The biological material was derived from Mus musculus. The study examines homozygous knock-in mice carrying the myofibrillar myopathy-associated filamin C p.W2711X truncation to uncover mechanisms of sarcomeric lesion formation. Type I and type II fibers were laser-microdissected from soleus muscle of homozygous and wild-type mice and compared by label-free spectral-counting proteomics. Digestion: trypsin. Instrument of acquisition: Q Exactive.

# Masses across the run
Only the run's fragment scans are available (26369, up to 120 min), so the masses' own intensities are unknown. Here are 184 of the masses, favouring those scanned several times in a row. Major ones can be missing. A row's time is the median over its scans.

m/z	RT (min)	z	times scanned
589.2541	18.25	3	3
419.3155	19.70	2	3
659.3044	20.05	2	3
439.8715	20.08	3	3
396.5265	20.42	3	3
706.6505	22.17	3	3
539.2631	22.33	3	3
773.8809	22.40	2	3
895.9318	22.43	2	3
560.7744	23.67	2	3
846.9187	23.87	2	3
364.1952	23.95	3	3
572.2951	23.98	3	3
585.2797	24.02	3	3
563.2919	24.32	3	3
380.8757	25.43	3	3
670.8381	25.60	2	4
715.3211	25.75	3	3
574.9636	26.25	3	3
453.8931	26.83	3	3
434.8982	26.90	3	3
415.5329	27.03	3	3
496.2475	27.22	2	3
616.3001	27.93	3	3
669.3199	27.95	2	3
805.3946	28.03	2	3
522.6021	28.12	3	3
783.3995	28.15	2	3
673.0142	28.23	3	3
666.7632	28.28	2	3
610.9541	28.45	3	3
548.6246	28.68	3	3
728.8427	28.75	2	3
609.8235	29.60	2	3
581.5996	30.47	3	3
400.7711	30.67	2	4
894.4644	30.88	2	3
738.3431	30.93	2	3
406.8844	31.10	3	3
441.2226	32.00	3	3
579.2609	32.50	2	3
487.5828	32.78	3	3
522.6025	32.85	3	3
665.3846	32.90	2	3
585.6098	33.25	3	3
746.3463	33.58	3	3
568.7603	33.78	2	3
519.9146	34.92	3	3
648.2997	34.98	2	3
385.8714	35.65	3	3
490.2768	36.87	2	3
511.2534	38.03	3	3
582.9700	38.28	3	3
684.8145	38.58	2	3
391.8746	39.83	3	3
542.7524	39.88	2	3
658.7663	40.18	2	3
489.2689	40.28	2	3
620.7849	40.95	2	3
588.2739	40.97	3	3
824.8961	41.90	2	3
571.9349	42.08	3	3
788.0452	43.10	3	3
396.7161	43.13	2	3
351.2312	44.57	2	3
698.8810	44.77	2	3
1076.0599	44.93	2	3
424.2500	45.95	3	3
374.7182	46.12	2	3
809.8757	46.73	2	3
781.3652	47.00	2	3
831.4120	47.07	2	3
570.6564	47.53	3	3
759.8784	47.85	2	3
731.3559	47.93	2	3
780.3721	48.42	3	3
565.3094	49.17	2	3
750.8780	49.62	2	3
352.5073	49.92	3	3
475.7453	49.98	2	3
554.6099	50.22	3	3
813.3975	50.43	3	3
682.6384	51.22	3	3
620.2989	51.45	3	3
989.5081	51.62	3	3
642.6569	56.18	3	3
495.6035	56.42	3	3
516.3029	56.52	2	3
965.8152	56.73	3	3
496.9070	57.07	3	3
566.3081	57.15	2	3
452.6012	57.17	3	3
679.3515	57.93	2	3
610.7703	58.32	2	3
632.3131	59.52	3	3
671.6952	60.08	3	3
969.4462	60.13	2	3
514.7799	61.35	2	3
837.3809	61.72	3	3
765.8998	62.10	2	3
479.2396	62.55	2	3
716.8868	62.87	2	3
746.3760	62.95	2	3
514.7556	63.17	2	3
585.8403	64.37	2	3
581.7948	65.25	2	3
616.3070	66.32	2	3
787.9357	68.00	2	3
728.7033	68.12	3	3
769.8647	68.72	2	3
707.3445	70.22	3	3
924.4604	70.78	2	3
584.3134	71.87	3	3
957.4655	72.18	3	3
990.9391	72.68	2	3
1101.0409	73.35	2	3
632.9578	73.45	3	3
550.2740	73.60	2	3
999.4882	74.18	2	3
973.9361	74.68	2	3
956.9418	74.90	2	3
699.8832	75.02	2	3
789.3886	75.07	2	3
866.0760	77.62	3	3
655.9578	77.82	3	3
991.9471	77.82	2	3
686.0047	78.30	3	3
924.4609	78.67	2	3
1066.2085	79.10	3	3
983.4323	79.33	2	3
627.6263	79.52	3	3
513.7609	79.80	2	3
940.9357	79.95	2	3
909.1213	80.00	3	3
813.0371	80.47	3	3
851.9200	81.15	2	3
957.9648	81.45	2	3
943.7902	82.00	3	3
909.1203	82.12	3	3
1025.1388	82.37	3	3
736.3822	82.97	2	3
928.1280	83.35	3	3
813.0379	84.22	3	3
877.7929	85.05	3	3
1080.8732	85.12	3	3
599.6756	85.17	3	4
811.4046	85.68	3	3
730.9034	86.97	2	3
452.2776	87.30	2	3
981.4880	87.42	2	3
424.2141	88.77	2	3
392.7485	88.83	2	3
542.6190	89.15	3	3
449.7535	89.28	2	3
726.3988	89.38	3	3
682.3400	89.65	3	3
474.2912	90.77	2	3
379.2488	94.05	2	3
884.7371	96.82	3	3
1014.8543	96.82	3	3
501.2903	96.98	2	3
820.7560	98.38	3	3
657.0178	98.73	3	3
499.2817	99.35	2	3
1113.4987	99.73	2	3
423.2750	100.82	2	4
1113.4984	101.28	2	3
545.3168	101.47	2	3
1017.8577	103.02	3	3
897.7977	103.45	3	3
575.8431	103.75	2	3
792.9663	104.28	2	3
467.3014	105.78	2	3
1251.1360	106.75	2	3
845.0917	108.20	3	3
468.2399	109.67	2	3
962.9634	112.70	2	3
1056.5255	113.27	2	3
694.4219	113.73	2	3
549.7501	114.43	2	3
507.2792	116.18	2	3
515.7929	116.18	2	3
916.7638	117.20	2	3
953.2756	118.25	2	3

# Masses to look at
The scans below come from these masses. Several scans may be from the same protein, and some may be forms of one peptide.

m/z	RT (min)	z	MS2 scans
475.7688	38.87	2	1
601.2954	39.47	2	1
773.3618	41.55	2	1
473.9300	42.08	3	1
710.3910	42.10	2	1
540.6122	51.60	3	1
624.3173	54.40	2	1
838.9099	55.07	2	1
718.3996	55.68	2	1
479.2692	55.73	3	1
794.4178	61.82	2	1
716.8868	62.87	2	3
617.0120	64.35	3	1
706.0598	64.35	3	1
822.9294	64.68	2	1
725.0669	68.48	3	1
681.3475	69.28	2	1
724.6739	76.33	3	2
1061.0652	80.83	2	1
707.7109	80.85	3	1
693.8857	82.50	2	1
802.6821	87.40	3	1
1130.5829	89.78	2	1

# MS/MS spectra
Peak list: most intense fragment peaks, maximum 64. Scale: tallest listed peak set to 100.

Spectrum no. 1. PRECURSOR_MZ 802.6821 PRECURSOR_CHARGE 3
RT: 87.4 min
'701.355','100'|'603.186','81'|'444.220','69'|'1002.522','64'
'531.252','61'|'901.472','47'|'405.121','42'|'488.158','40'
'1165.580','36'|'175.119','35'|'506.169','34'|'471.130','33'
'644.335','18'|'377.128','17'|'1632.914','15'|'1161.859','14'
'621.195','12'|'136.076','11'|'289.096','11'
Top hit: C(cam)NFTDVSEC(cam)QYTVTGLSPGDR (90%)
Peak annotations:
701.355 → y7
444.220 → y4
1002.522 → y10
531.252 → y5
901.472 → y9
405.121 → b3-NH3
1165.580 → y11
175.119 → y1
506.169 → b4-NH3
644.335 → y6
621.195 → b5-NH3
136.076 → imm Y
289.096 → int(C(cam)Q)

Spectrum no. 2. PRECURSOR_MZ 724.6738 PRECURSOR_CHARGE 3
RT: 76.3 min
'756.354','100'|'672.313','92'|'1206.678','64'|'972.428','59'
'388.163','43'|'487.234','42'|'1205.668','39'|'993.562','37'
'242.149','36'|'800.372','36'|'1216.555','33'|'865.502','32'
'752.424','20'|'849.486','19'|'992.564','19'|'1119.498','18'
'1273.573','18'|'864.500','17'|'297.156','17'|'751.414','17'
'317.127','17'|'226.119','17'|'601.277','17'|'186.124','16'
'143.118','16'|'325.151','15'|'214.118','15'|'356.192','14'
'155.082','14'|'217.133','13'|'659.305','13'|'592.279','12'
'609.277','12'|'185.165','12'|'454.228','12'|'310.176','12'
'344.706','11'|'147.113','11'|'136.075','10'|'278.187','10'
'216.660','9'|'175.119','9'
Top hit: (cam)-VC(cam)AVNAAGVGPFSEPSDFYK (90%)
Peak annotations:
756.354 → y6
672.313 → b6
972.428 → y8
388.163 → b3
487.234 → b4
800.372 → b8
1216.555 → y10
1119.498 → y9
1273.573 → y11
317.127 → b2
601.277 → b5
186.124 → int(VN-CO)
214.118 → int(VN)
356.192 → int(AVNA)
155.082 → int(GP)
659.305 → y5
310.176 → y2
147.113 → y1
136.075 → imm Y

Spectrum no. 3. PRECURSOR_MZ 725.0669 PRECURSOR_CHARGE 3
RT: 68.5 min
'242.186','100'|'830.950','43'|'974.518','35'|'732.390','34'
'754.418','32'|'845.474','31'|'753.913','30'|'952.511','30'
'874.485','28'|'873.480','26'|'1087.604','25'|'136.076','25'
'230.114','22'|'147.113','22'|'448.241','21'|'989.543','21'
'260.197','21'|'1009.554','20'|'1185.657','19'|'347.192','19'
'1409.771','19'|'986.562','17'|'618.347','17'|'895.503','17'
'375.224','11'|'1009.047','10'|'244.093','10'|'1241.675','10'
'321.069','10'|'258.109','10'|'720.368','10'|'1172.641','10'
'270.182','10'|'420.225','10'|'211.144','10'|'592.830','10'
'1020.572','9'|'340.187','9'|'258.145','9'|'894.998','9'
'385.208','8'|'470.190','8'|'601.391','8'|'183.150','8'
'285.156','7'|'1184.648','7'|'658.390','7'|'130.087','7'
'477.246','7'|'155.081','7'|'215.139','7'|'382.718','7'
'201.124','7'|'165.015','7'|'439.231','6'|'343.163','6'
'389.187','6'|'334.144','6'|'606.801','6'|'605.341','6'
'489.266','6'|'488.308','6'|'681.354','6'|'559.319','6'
Top hit: (cam)-VLDKPGPPAGPLEINGLTAEK (85%)
Peak annotations:
242.186 → a2
830.950 → y17^2+
974.518 → y9
732.390 → y7
754.418 → y15^2+ iso1
845.474 → y8
753.913 → y15^2+
952.511 → y19^2+
1087.604 → y10
147.113 → y1
448.241 → y4
989.543 → b10
1009.554 → y20^2+ iso1
347.192 → y3
1409.771 → y14
618.347 → y6
895.503 → y18^2+ iso1
1009.047 → y20^2+
1241.675 → y12
270.182 → b2
420.225 → int(PGPPA)
211.144 → int(PL)
592.830 → y11^2+
340.187 → int(PLE)
258.145 → y2-H2O
894.998 → y18^2+
385.208 → b3
183.150 → int(PL-CO)
285.156 → int(ING)
1184.648 → y11
130.087 → y1-NH3
477.246 → int(PGPPAG)
155.081 → int(PG)
215.139 → int(LT)
382.718 → b7^2+

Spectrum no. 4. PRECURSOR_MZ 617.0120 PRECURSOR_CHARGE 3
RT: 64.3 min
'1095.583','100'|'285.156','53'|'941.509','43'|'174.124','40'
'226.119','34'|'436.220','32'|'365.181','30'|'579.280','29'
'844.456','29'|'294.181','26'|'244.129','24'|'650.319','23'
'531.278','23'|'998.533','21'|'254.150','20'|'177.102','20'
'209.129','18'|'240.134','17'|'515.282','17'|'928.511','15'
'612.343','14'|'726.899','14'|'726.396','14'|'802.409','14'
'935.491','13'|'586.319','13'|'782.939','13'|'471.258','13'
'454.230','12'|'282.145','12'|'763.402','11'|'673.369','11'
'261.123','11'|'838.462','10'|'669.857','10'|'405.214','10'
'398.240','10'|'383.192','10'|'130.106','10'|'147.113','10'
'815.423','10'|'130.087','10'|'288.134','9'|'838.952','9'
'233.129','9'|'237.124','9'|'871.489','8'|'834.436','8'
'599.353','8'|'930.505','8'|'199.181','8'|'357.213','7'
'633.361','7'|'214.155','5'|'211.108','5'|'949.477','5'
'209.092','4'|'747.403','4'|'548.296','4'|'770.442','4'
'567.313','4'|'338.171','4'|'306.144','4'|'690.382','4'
Top hit: (cam)-VQILDKPGPPGGPIEFK (70%)
Peak annotations:
1095.583 → y11
285.156 → b2
941.509 → y9
844.456 → y8
294.181 → y2
244.129 → int(DK)
998.533 → y10
612.343 → y12^2+
726.899 → y14^2+ iso1
726.396 → y14^2+
782.939 → y15^2+
471.258 → y9^2+
838.462 → y16-NH3^2+
669.857 → y13^2+
405.214 → y3-H2O
398.240 → b3
147.113 → y1
130.087 → y1-NH3
357.213 → int(LDK)
633.361 → y5
747.403 → y7
548.296 → y11^2+
690.382 → y6

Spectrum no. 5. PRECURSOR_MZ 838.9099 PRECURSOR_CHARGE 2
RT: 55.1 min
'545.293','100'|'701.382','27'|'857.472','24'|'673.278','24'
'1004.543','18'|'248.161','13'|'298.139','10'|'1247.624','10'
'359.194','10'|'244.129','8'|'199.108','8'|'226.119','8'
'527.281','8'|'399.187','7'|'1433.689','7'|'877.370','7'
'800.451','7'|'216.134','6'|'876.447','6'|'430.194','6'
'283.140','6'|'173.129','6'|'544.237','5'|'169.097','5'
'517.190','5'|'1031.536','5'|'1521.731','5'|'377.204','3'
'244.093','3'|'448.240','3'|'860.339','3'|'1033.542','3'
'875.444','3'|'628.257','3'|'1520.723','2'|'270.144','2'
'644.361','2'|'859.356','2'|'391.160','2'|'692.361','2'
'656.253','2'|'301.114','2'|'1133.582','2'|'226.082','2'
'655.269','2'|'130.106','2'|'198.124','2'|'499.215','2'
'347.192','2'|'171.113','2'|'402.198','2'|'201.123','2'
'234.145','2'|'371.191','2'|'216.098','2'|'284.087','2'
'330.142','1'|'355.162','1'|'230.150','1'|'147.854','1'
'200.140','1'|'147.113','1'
Top hit: (cam)-VSGENEFGVGVPAETK (85%)
Peak annotations:
545.293 → y5
701.382 → y7
857.472 → y9
673.278 → b6
1004.543 → y10
248.161 → y2
298.139 → int(PAE)
1247.624 → y12
359.194 → y3-H2O
244.129 → b2
226.119 → b2-H2O
527.281 → y5-H2O
399.187 → int(PAET)
1433.689 → y14
877.370 → b8
800.451 → y8
216.134 → a2
430.194 → b4
283.140 → b3-H2O
544.237 → b5
169.097 → int(PA)
377.204 → y3
244.093 → int(EN)
448.240 → y4
860.339 → b8-NH3
1520.723 → y15
644.361 → y6
859.356 → b8-H2O
391.160 → int(NEF)
656.253 → b6-NH3
301.114 → int(GEN)
1133.582 → y11
226.082 → int(EN-H2O)
655.269 → b6-H2O
402.198 → a4
216.098 → int(EN-CO)
230.150 → y2-H2O
147.113 → y1

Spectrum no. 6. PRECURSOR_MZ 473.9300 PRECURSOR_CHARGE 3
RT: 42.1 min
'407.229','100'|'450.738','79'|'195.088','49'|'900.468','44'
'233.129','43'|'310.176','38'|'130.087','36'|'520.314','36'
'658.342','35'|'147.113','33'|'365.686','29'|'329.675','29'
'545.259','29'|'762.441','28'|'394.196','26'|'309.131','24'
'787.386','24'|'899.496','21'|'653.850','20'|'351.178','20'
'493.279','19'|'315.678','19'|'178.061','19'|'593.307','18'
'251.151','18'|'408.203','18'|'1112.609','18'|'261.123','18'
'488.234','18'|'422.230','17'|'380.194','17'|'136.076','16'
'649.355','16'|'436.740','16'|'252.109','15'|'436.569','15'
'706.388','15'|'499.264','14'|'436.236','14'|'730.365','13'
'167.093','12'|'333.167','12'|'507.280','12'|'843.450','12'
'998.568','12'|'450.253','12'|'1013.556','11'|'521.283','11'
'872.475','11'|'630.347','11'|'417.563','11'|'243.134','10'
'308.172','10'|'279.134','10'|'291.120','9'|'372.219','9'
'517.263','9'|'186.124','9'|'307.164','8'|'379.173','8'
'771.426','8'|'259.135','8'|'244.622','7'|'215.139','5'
Top hit: IGHNVHLELPYK (99%)
Peak annotations:
407.229 → y3
450.738 → b8^2+
195.088 → int(GH)
900.468 → b8
233.129 → int(PY-CO)
310.176 → y2
130.087 → y1-NH3
520.314 → y4
658.342 → b6
147.113 → y1
329.675 → b6^2+
762.441 → y6
309.131 → int(GHN)
899.496 → y7
653.850 → y11^2+
351.178 → int(HNV)
493.279 → int(HLEL)
251.151 → int(HL)
408.203 → int(GHNV)
1112.609 → y9
261.123 → int(PY)
488.234 → int(HNVH)
380.194 → int(HLE)
136.076 → imm Y
649.355 → y5
252.109 → int(HN)
436.569 → y11^3+ iso1
436.236 → y11^3+
167.093 → int(GH-CO)
507.280 → b9^2+
998.568 → y8
450.253 → y7^2+
1013.556 → b9
521.283 → b5
872.475 → a8
630.347 → a6
243.134 → int(LE)
308.172 → b3
771.426 → b7
215.139 → int(LE-CO)

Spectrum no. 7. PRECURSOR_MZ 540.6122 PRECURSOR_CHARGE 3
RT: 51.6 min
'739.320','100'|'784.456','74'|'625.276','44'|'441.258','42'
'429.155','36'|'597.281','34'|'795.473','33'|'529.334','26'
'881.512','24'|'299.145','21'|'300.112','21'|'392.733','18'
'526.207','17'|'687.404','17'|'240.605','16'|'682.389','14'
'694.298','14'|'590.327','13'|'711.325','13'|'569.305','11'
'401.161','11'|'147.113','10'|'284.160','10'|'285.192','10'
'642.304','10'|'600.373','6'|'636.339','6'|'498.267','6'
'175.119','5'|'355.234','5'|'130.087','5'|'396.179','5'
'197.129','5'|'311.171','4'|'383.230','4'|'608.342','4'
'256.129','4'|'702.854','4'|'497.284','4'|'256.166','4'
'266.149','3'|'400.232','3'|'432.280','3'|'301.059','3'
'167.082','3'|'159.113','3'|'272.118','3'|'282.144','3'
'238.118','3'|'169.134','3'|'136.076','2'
Top hit: C(pyrocam)REPVNPPSAPSVVK (75%)
Peak annotations:
739.320 → b6
784.456 → y8
625.276 → b5
441.258 → y9^2+
429.155 → b3
597.281 → a5
529.334 → y5
881.512 → y9
300.112 → b2
392.733 → y8^2+
526.207 → b4
687.404 → y7
711.325 → a6
401.161 → a3
147.113 → y1
284.160 → int(PSV)
600.373 → y6
130.087 → y1-NH3
197.129 → int(PV)
311.171 → int(PVN)
383.230 → int(PSVV)
256.129 → int(PSA)
256.166 → y5-H2O^2+
266.149 → int(PSV-H2O)
432.280 → y4
272.118 → a2
282.144 → int(PPS)
238.118 → int(PSA-H2O)
169.134 → int(PV-CO)

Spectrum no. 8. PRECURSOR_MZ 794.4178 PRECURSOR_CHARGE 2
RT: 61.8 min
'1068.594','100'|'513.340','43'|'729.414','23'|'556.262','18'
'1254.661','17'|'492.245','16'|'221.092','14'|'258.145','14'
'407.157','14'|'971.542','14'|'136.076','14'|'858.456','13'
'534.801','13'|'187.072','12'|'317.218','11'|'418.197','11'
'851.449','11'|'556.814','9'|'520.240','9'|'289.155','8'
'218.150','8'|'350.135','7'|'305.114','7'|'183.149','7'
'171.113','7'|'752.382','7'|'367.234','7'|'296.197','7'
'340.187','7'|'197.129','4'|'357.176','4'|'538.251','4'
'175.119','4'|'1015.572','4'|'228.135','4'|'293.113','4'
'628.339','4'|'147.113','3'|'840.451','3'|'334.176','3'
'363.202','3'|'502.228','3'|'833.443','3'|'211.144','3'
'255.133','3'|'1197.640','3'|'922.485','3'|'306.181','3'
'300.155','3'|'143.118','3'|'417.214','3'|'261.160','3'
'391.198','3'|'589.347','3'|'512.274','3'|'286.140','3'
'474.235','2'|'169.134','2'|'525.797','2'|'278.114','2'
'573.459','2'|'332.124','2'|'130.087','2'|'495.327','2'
Top hit: YGIGEPLESEPVVAK (99%)
Peak annotations:
1068.594 → y10
513.340 → y5
729.414 → y7
556.262 → int(PLESE)
1254.661 → y12
492.245 → a5
221.092 → b2
971.542 → y9
136.076 → imm Y
858.456 → y8
534.801 → y10^2+
187.072 → int(GE)
317.218 → y3
520.240 → b5
218.150 → y2
183.149 → int(PL-CO)
171.113 → int(GI)
367.234 → int(PVVA)
296.197 → int(PVV)
340.187 → int(EPL)
197.129 → int(PV)
357.176 → int(GIGE)
228.135 → int(GIG)
147.113 → y1
840.451 → y8-H2O
334.176 → b3
363.202 → a4
502.228 → b5-H2O
211.144 → int(PL)
1197.640 → y11
306.181 → a3
300.155 → int(IGE)
143.118 → int(GI-CO)
391.198 → b4
169.134 → int(PV-CO)
525.797 → y10-H2O^2+
130.087 → y1-NH3

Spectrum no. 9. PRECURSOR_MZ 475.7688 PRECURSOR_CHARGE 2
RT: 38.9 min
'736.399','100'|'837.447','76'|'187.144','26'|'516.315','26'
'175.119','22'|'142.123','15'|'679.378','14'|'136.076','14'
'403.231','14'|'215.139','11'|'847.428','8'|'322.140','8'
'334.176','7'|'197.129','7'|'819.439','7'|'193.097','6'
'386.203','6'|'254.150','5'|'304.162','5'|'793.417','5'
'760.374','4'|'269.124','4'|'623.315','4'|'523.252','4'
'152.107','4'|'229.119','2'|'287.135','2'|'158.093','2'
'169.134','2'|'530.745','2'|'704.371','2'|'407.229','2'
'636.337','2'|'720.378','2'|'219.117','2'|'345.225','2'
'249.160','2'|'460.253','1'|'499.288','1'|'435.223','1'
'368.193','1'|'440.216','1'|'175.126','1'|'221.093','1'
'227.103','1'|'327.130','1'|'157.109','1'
Top hit: ITGYIVER (99%)
Peak annotations:
736.399 → y6
837.447 → y7
187.144 → a2
516.315 → y4
175.119 → y1
679.378 → y5
136.076 → imm Y
403.231 → y3
215.139 → b2
322.140 → int(TGY)
334.176 → int(GYI)
197.129 → b2-H2O
819.439 → y7-H2O
193.097 → int(GY-CO)
386.203 → y3-NH3
254.150 → b3-H2O
304.162 → y2
229.119 → int(VE)
287.135 → y2-NH3
158.093 → y1-NH3
407.229 → a4
499.288 → y4-NH3
435.223 → b4
221.093 → int(GY)
157.109 → y1-H2O

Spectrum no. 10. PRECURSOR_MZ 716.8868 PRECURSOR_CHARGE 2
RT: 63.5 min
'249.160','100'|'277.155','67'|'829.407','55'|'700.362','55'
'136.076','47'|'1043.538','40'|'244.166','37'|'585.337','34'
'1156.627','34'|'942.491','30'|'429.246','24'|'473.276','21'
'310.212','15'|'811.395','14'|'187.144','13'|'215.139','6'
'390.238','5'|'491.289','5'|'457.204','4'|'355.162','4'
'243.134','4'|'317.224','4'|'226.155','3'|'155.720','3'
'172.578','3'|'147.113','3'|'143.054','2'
Top hit: YILTIEN(deam)GVGQPK (99%)
Peak annotations:
249.160 → a2
277.155 → b2
829.407 → y8
700.362 → y7
136.076 → imm Y
1043.538 → y10
244.166 → y2
585.337 → y6
1156.627 → y11
942.491 → y9
429.246 → y4
473.276 → b4-H2O
811.395 → y8-H2O
187.144 → int(LT-CO)
215.139 → int(LT)
390.238 → b3
491.289 → b4
243.134 → int(IE)
226.155 → y2-H2O
147.113 → y1

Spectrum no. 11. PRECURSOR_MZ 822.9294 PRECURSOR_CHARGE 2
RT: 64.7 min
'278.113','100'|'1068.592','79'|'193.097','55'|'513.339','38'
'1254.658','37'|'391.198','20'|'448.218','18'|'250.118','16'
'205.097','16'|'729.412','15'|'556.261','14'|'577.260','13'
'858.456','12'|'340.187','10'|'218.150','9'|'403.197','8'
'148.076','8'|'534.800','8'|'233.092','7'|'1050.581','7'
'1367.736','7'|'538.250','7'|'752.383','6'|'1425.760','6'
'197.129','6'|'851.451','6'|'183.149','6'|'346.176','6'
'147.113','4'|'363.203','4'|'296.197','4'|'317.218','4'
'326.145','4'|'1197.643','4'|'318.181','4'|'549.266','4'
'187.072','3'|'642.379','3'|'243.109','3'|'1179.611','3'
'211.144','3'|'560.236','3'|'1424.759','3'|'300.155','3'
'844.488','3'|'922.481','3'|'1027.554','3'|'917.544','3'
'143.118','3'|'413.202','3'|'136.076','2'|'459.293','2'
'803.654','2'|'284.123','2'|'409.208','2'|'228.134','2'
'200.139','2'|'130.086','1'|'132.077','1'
Against scan 8, this peptide measures about 57.02 Da heavier. The peaks in common include scan 8's y3, y5, y7, y8, y10, y10^2+, y11 and y12. Shifted by that mass: that scan's b2 to 278.113, b3 to 391.198, b4 to 448.218, b5 to 577.260.
Top hit: (cam)-YGIGEPLESEPVVAK (90%)
Peak annotations:
278.113 → b2
1068.592 → y10
193.097 → a1
513.339 → y5
1254.658 → y12
391.198 → b3
448.218 → b4
250.118 → a2
729.412 → y7
556.261 → int(PLESE)
577.260 → b5
858.456 → y8
340.187 → int(EPL)
218.150 → y2
534.800 → y10^2+
1050.581 → y10-H2O
1367.736 → y13
197.129 → int(PV)
183.149 → int(PL-CO)
147.113 → y1
363.203 → a3
296.197 → int(PVV)
317.218 → y3
1197.643 → y11
549.266 → a5
187.072 → int(GE)
642.379 → y6
211.144 → int(PL)
1424.759 → y14
300.155 → int(IGE)
413.202 → int(SEPV)
136.076 → imm Y
284.123 → int(GEP)
228.134 → int(GIG)
200.139 → y2-H2O
130.086 → y1-NH3

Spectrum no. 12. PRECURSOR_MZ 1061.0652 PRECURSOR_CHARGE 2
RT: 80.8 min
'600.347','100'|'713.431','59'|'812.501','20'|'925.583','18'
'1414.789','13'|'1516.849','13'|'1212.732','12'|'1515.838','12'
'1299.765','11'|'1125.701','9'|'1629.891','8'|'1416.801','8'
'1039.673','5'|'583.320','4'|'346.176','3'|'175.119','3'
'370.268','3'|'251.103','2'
Top hit: YSIQNTDSSSLLVIPQVTR (99%)
Peak annotations:
600.347 → y5
713.431 → y6
812.501 → y7
925.583 → y8
1414.789 → y13
1516.849 → y14 iso1
1212.732 → y11
1515.838 → y14
1299.765 → y12
1125.701 → y10
1629.891 → y15
583.320 → y5-NH3
346.176 → b3-H2O
175.119 → y1
251.103 → b2

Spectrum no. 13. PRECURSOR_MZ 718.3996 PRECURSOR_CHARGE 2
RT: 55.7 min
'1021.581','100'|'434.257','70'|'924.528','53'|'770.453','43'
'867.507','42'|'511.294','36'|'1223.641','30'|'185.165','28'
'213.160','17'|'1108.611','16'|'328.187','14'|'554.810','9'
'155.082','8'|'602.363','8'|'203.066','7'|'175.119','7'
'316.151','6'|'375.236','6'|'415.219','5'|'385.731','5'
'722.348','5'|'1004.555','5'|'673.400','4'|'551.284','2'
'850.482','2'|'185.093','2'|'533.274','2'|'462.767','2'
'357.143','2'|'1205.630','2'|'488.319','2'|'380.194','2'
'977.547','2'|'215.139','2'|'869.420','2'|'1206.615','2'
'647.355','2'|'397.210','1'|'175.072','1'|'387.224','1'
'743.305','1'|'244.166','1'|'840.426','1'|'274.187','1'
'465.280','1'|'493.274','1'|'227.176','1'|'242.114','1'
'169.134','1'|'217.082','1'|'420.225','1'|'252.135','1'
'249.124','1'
Top hit: VLDSPGPPANITVR (99%)
Peak annotations:
1021.581 → y10
434.257 → y8^2+
924.528 → y9
770.453 → y7
867.507 → y8
511.294 → y10^2+
1223.641 → y12
185.165 → a2
213.160 → b2
1108.611 → y11
328.187 → b3
554.810 → y11^2+
155.082 → int(PG)
602.363 → y5
203.066 → int(DS)
175.119 → y1
316.151 → int(LDS)
375.236 → y3
415.219 → b4
385.731 → y7^2+
1004.555 → y10-NH3
673.400 → y6
551.284 → b6-H2O
850.482 → y8-NH3
185.093 → int(SP)
462.767 → y9^2+
357.143 → int(DSPG)
1205.630 → y12-H2O
488.319 → y4
380.194 → int(PPAN)
215.139 → int(IT)
1206.615 → y12-NH3
397.210 → b4-H2O
175.072 → int(DS-CO)
387.224 → a4
274.187 → y2
493.274 → int(PPANI)
242.114 → int(SPG)
420.225 → int(PGPPA)
252.135 → int(PGP)

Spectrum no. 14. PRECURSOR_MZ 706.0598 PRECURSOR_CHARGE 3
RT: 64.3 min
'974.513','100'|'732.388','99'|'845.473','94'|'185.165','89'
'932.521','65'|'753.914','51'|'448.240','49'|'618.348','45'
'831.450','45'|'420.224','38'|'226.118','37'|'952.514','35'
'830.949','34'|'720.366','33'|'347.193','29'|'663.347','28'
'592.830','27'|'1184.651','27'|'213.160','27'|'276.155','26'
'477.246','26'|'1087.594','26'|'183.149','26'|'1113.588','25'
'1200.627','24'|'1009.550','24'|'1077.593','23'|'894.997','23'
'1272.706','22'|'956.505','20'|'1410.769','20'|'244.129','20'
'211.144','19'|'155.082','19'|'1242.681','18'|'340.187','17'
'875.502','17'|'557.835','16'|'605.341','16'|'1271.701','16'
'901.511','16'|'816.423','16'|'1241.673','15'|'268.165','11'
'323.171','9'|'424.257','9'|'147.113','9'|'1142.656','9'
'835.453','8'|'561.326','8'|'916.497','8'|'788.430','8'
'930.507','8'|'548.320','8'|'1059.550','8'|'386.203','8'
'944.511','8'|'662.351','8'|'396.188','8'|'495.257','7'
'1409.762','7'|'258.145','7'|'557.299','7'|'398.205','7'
Relative to scan 3, the neutral mass is about 57.02 Da lighter. The peaks in common include that scan's y11, y11^2+, y12, y14, y15^2+, y17^2+, y18^2+ and y19^2+. Shifted by that mass: that scan's b2 to 213.160, b10 to 932.521.
Top hit: VLDKPGPPAGPLEINGLTAEK (99%)
Peak annotations:
974.513 → y9
732.388 → y7
845.473 → y8
185.165 → a2
932.521 → b10
753.914 → y15^2+
448.240 → y4
618.348 → y6
831.450 → y17^2+ iso1
420.224 → int(PGPPA)
226.118 → int(PAG)
952.514 → y19^2+
830.949 → y17^2+
347.193 → y3
592.830 → y11^2+
1184.651 → y11
213.160 → b2
276.155 → y2
477.246 → int(PGPPAG)
1087.594 → y10
183.149 → int(PL-CO)
894.997 → y18^2+
1272.706 → b13 iso1
956.505 → y9-H2O
244.129 → int(DK)
211.144 → int(PL)
155.082 → int(PG)
1242.681 → y12 iso1
340.187 → int(PLE)
875.502 → b9
1271.701 → b13
1241.673 → y12
268.165 → b5-H2O^2+
323.171 → int(GPPA)
147.113 → y1
1142.656 → b12
561.326 → y5
386.203 → int(NGLT)
1409.762 → y14
258.145 → y2-H2O
398.205 → int(DKPG)
Probably mixed in: IVSPDLQLDASVR (2+, m/z 706.89): y7 788.430, y8 901.511, y10 1113.588, y11 1200.627

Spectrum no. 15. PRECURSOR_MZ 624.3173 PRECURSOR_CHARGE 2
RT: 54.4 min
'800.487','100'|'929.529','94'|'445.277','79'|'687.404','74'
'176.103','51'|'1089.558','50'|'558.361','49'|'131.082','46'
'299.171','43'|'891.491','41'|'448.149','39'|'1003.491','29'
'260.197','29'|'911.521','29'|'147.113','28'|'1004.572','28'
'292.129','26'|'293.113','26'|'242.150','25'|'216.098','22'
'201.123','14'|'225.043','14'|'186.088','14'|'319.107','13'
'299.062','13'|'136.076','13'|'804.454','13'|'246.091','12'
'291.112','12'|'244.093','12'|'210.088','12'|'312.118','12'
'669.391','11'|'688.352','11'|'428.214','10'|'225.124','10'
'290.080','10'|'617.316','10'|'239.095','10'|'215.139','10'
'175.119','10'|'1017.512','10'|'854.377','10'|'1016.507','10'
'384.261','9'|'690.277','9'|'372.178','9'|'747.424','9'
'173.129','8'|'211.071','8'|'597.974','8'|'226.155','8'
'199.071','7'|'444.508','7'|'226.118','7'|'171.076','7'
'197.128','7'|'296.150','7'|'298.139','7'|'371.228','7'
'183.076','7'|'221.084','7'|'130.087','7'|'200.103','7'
Top hit: (cam)-TC(cam)EIEIGQLK (85%)
Peak annotations:
800.487 → y7
929.529 → y8
445.277 → y4
687.404 → y6
1089.558 → y9
558.361 → y5
131.082 → a1
299.171 → int(IGQ)
448.149 → b3
260.197 → y2
911.521 → y8-H2O
147.113 → y1
242.150 → int(QL)
186.088 → int(GQ)
319.107 → b2
291.112 → a2
669.391 → y6-H2O
428.214 → int(EIGQ)
290.080 → int(C(cam)E)
690.277 → b5
372.178 → int(EIE)
371.228 → y3-NH3
130.087 → y1-NH3

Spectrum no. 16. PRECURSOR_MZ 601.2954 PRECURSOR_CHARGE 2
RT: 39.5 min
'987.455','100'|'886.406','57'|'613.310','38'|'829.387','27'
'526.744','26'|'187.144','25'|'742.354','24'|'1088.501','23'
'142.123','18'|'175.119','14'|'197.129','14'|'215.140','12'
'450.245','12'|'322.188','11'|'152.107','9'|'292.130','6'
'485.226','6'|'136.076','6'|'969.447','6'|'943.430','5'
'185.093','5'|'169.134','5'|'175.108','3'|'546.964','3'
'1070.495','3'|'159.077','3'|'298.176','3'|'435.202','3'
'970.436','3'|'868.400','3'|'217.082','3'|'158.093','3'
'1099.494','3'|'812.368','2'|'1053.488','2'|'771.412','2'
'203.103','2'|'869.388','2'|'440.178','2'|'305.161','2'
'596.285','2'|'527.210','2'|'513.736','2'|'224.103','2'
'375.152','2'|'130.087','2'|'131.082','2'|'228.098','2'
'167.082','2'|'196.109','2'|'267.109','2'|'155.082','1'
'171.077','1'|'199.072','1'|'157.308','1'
Top hit: LTTGSEYQFR (99%)
Peak annotations:
987.455 → y8
886.406 → y7
613.310 → y4
829.387 → y6
187.144 → a2
742.354 → y5
1088.501 → y9
175.119 → y1
197.129 → b2-H2O
215.140 → b2
450.245 → y3
322.188 → y2
292.130 → int(YQ)
485.226 → y8-H2O^2+
136.076 → imm Y
969.447 → y8-H2O
185.093 → int(TT-H2O)
175.108 → int(TT-CO)
1070.495 → y9-H2O
159.077 → int(TG)
298.176 → b3-H2O
970.436 → y8-NH3
868.400 → y7-H2O
217.082 → int(SE)
158.093 → y1-NH3
203.103 → int(TT)
869.388 → y7-NH3
305.161 → y2-NH3
596.285 → y4-NH3
375.152 → int(TGSE)
131.082 → int(TG-CO)
199.072 → int(SE-H2O)

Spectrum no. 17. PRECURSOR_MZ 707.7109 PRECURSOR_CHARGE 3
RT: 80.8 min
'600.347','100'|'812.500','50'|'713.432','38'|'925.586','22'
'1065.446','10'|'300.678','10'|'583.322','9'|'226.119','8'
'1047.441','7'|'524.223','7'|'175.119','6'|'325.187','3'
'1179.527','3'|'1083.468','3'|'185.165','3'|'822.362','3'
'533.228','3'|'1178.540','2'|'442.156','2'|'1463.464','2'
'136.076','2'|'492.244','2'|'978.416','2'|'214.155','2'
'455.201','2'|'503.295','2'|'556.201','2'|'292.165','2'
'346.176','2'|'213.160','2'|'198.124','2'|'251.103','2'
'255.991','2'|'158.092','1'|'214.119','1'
The same neutral mass as scan 12, at another charge and at about the same time. Recurring here: scan 12's b2, y1, y5, y6, y7 and y8.
Top hit: YSIQNTDSSSLLVIPQVTR (99%)
Peak annotations:
600.347 → y5
812.500 → y7
713.432 → y6
925.586 → y8
1065.446 → b10-H2O
300.678 → y5^2+
583.322 → y5-NH3
226.119 → int(PQ)
175.119 → y1
325.187 → int(PQV)
1179.527 → b11-NH3
1083.468 → b10
185.165 → int(LV-CO)
822.362 → b7
1178.540 → b11-H2O
136.076 → imm Y
492.244 → b4
978.416 → b9-H2O
503.295 → y4
292.165 → y5-NH3^2+
346.176 → b3-H2O
213.160 → int(LV)
198.124 → int(PQ-CO)
251.103 → b2
158.092 → y1-NH3

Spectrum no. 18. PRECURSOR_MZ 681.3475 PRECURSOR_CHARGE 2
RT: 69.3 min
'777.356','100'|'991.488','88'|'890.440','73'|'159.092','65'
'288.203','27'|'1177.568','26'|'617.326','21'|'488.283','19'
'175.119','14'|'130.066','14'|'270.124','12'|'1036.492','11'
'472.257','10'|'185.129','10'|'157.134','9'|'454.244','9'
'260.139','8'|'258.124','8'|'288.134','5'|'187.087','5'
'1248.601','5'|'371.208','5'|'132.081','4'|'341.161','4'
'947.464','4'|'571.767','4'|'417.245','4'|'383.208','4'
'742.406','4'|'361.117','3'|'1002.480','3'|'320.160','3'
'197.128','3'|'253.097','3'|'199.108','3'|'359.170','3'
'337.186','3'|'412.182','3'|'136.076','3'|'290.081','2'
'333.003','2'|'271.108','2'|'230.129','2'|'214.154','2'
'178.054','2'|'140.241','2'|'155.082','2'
Top hit: LAWTIC(cam)EAELR (99%)
Peak annotations:
777.356 → y6
991.488 → y8
890.440 → y7
159.092 → imm W
288.203 → y2
1177.568 → y9
617.326 → y5
488.283 → y4
175.119 → y1
270.124 → int(WT-H2O)
472.257 → b4
185.129 → b2
157.134 → a2
454.244 → b4-H2O
260.139 → int(WT-CO)
258.124 → int(AW)
288.134 → int(WT)
1248.601 → y10
371.208 → b3
341.161 → int(AWT-H2O)
417.245 → y3
361.117 → int(C(cam)EA)
359.170 → int(AWT)
290.081 → int(C(cam)E)
230.129 → int(AW-CO)

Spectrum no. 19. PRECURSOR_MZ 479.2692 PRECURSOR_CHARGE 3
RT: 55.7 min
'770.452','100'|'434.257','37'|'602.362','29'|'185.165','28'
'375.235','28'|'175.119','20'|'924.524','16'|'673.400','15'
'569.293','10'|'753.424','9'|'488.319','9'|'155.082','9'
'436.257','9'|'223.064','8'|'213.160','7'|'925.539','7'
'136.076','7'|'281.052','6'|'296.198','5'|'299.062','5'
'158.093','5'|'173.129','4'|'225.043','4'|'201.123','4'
Same neutral mass as scan 13, in a different charge state and at about the same time. Recurring here: scan 13's y1, y3, y4, y5, y6, y7, y8^2+ and y9.
Top hit: VLDSPGPPANITVR (99%)
Peak annotations:
770.452 → y7
434.257 → y8^2+
602.362 → y5
185.165 → a2
375.235 → y3
175.119 → y1
924.524 → y9
673.400 → y6
569.293 → b6
753.424 → y7-NH3
488.319 → y4
155.082 → int(PG)
213.160 → b2
158.093 → y1-NH3
173.129 → int(TV-CO)
201.123 → int(TV)

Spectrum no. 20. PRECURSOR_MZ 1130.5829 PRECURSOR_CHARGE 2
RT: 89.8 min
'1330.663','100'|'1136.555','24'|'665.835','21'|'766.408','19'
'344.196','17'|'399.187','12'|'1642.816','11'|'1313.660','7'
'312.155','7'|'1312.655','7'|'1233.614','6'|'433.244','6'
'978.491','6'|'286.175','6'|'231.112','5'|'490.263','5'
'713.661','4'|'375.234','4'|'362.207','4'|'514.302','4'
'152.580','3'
Top hit: FTLAVSPVDPPGTPDYIDVTR (90%)
Peak annotations:
1330.663 → y12
1136.555 → y10
665.835 → y12^2+
766.408 → y6
344.196 → b3-H2O
399.187 → int(SPVD)
1313.660 → y12-H2O iso1
312.155 → int(PVD)
1312.655 → y12-H2O
1233.614 → y11
433.244 → b4
978.491 → y8
286.175 → int(TLA)
231.112 → b2-H2O
490.263 → y4
375.234 → y3
362.207 → b3
514.302 → b5-H2O

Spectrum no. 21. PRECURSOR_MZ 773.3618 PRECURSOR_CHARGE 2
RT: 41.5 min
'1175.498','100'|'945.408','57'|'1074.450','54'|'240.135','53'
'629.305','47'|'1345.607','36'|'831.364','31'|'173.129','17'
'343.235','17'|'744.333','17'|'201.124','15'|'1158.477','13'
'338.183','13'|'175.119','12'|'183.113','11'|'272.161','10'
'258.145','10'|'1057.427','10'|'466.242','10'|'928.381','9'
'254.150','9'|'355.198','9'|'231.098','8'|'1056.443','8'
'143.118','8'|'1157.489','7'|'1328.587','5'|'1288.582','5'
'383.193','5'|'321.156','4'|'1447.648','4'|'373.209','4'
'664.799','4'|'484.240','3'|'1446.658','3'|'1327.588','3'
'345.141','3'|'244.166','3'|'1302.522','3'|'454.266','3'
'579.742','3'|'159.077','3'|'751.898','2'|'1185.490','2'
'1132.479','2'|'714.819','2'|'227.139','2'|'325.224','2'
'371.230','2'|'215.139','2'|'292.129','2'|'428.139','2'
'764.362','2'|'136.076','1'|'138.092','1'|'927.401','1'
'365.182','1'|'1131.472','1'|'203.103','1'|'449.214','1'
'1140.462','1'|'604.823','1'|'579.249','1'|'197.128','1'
Top hit: VTGLTENSDYQYR (99%)
Peak annotations:
1175.498 → y9
945.408 → y7
1074.450 → y8
240.135 → b3-H2O
629.305 → y4
1345.607 → y11
831.364 → y6
173.129 → a2
343.235 → a4
744.333 → y5
201.124 → b2
1158.477 → y9-NH3
338.183 → y2
175.119 → y1
183.113 → b2-H2O
272.161 → int(TGL)
258.145 → b3
1057.427 → y8-NH3
466.242 → y3
928.381 → y7-NH3
254.150 → int(TGL-H2O)
231.098 → int(TE)
1056.443 → y8-H2O
1157.489 → y9-H2O
1328.587 → y11-NH3
1288.582 → y10
321.156 → y2-NH3
373.209 → int(TGLT)
664.799 → y11-NH3^2+
1446.658 → y12
1327.588 → y11-H2O
345.141 → int(TEN)
454.266 → b5-H2O
579.742 → y9-NH3^2+
159.077 → int(TG)
714.819 → y12-H2O^2+
371.230 → b4
215.139 → int(LT)
292.129 → int(YQ)
764.362 → precursor-H2O^2+
136.076 → imm Y
927.401 → y7-H2O
203.103 → int(TE-CO)
449.214 → y3-NH3
579.249 → y9-H2O^2+
197.128 → int(LT-H2O)

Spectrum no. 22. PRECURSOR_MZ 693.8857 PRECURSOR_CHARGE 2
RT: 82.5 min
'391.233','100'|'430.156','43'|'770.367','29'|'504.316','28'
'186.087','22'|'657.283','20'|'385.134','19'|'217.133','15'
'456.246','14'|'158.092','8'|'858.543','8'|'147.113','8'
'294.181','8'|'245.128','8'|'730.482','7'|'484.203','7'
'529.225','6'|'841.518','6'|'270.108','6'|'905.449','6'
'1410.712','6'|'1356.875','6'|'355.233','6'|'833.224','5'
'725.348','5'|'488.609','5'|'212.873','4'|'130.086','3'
Top hit: (cam)-AGEDVQLLIPFK (75%)
Peak annotations:
391.233 → y3
430.156 → b4
770.367 → b7
504.316 → y4
186.087 → b2
657.283 → b6
217.133 → int(PF-CO)
456.246 → int(DVQL)
158.092 → a2
858.543 → y7
147.113 → y1
294.181 → y2
245.128 → int(PF)
730.482 → y6
529.225 → b5
841.518 → y7-NH3
355.233 → int(QLL)
130.086 → y1-NH3

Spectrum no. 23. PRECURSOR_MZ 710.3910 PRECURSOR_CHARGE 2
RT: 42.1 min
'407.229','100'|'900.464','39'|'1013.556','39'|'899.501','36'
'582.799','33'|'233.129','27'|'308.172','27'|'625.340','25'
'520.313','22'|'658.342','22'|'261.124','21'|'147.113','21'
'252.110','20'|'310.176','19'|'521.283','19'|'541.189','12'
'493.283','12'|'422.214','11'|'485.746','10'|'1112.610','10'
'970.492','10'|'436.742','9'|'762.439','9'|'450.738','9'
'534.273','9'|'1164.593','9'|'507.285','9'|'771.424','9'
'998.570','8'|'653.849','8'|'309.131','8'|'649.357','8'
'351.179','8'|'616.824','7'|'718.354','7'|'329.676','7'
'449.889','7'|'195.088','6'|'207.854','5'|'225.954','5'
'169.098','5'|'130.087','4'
Same neutral mass as scan 6, at another charge and at about the same time. The peaks in common include that scan's y3, y4, y5, y6, y7, y8, y9 and y11^2+.
Top hit: IGHNVHLELPYK (99%)
Peak annotations:
407.229 → y3
900.464 → b8
1013.556 → b9
899.501 → y7
233.129 → int(PY-CO)
308.172 → b3
625.340 → y10^2+
520.313 → y4
658.342 → b6
261.124 → int(PY)
147.113 → y1
252.110 → int(HN)
310.176 → y2
521.283 → b5
422.214 → b4
1112.610 → y9
762.439 → y6
450.738 → b8^2+
507.285 → b9^2+
771.424 → b7
998.570 → y8
653.849 → y11^2+
309.131 → int(GHN)
649.357 → y5
351.179 → int(HNV)
616.824 → y10-NH3^2+
329.676 → b6^2+
195.088 → int(GH)
130.087 → y1-NH3

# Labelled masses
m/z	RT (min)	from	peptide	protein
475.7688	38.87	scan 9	ITGYIVER	Ttn
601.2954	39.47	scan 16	LTTGSEYQFR	Ttn
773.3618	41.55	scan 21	VTGLTENSDYQYR	Ttn
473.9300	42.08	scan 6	IGHNVHLELPYK	Ttn
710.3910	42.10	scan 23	IGHNVHLELPYK	Ttn
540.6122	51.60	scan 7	C(pyrocam)REPVNPPSAPSVVK (uncertain)	Ttn, if the peptide is right
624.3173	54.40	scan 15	(cam)-TC(cam)EIEIGQLK	Ttn
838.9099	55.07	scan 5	(cam)-VSGENEFGVGVPAETK	Ttn
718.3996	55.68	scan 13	VLDSPGPPANITVR	Ttn
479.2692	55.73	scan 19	VLDSPGPPANITVR	Ttn
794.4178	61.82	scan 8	YGIGEPLESEPVVAK	Ttn
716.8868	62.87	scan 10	YILTIEN(deam)GVGQPK	Ttn
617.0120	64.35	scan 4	(cam)-VQILDKPGPPGGPIEFK (uncertain)	Ttn, if the peptide is right
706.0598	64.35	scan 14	VLDKPGPPAGPLEINGLTAEK	Ttn
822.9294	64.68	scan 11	(cam)-YGIGEPLESEPVVAK	Ttn
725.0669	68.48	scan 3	(cam)-VLDKPGPPAGPLEINGLTAEK	Ttn
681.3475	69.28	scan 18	LAWTIC(cam)EAELR	Ttn
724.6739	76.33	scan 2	(cam)-VC(cam)AVNAAGVGPFSEPSDFYK	Ttn
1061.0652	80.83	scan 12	YSIQNTDSSSLLVIPQVTR	Ttn
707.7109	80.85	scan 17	YSIQNTDSSSLLVIPQVTR	Ttn
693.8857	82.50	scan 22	(cam)-AGEDVQLLIPFK (uncertain)	Ttn, if the peptide is right
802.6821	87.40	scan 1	C(cam)NFTDVSEC(cam)QYTVTGLSPGDR	Ttn
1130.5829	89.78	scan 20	FTLAVSPVDPPGTPDYIDVTR	Ttn

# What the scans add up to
- Scans 1, 2, 3, 5, 6, 8, 9, 10, 11, 12, 13, 14, 15, 16, 17, 18, 19, 20, 21 and 23: 15 peptides of Titin (Ttn, A2ASS6). These scans cover residues 27340-27349, 27505-27512, 27668-27688, 27717-27727, 28063-28076, 28140-28155, 28835-28849, 28916-28948, 29107-29125, 29131-29143, 29306-29315, 29366-29377, 29637-29657 and 29692-29712 of its 35213 residues. Scans 4, 7 and 22 may belong here too.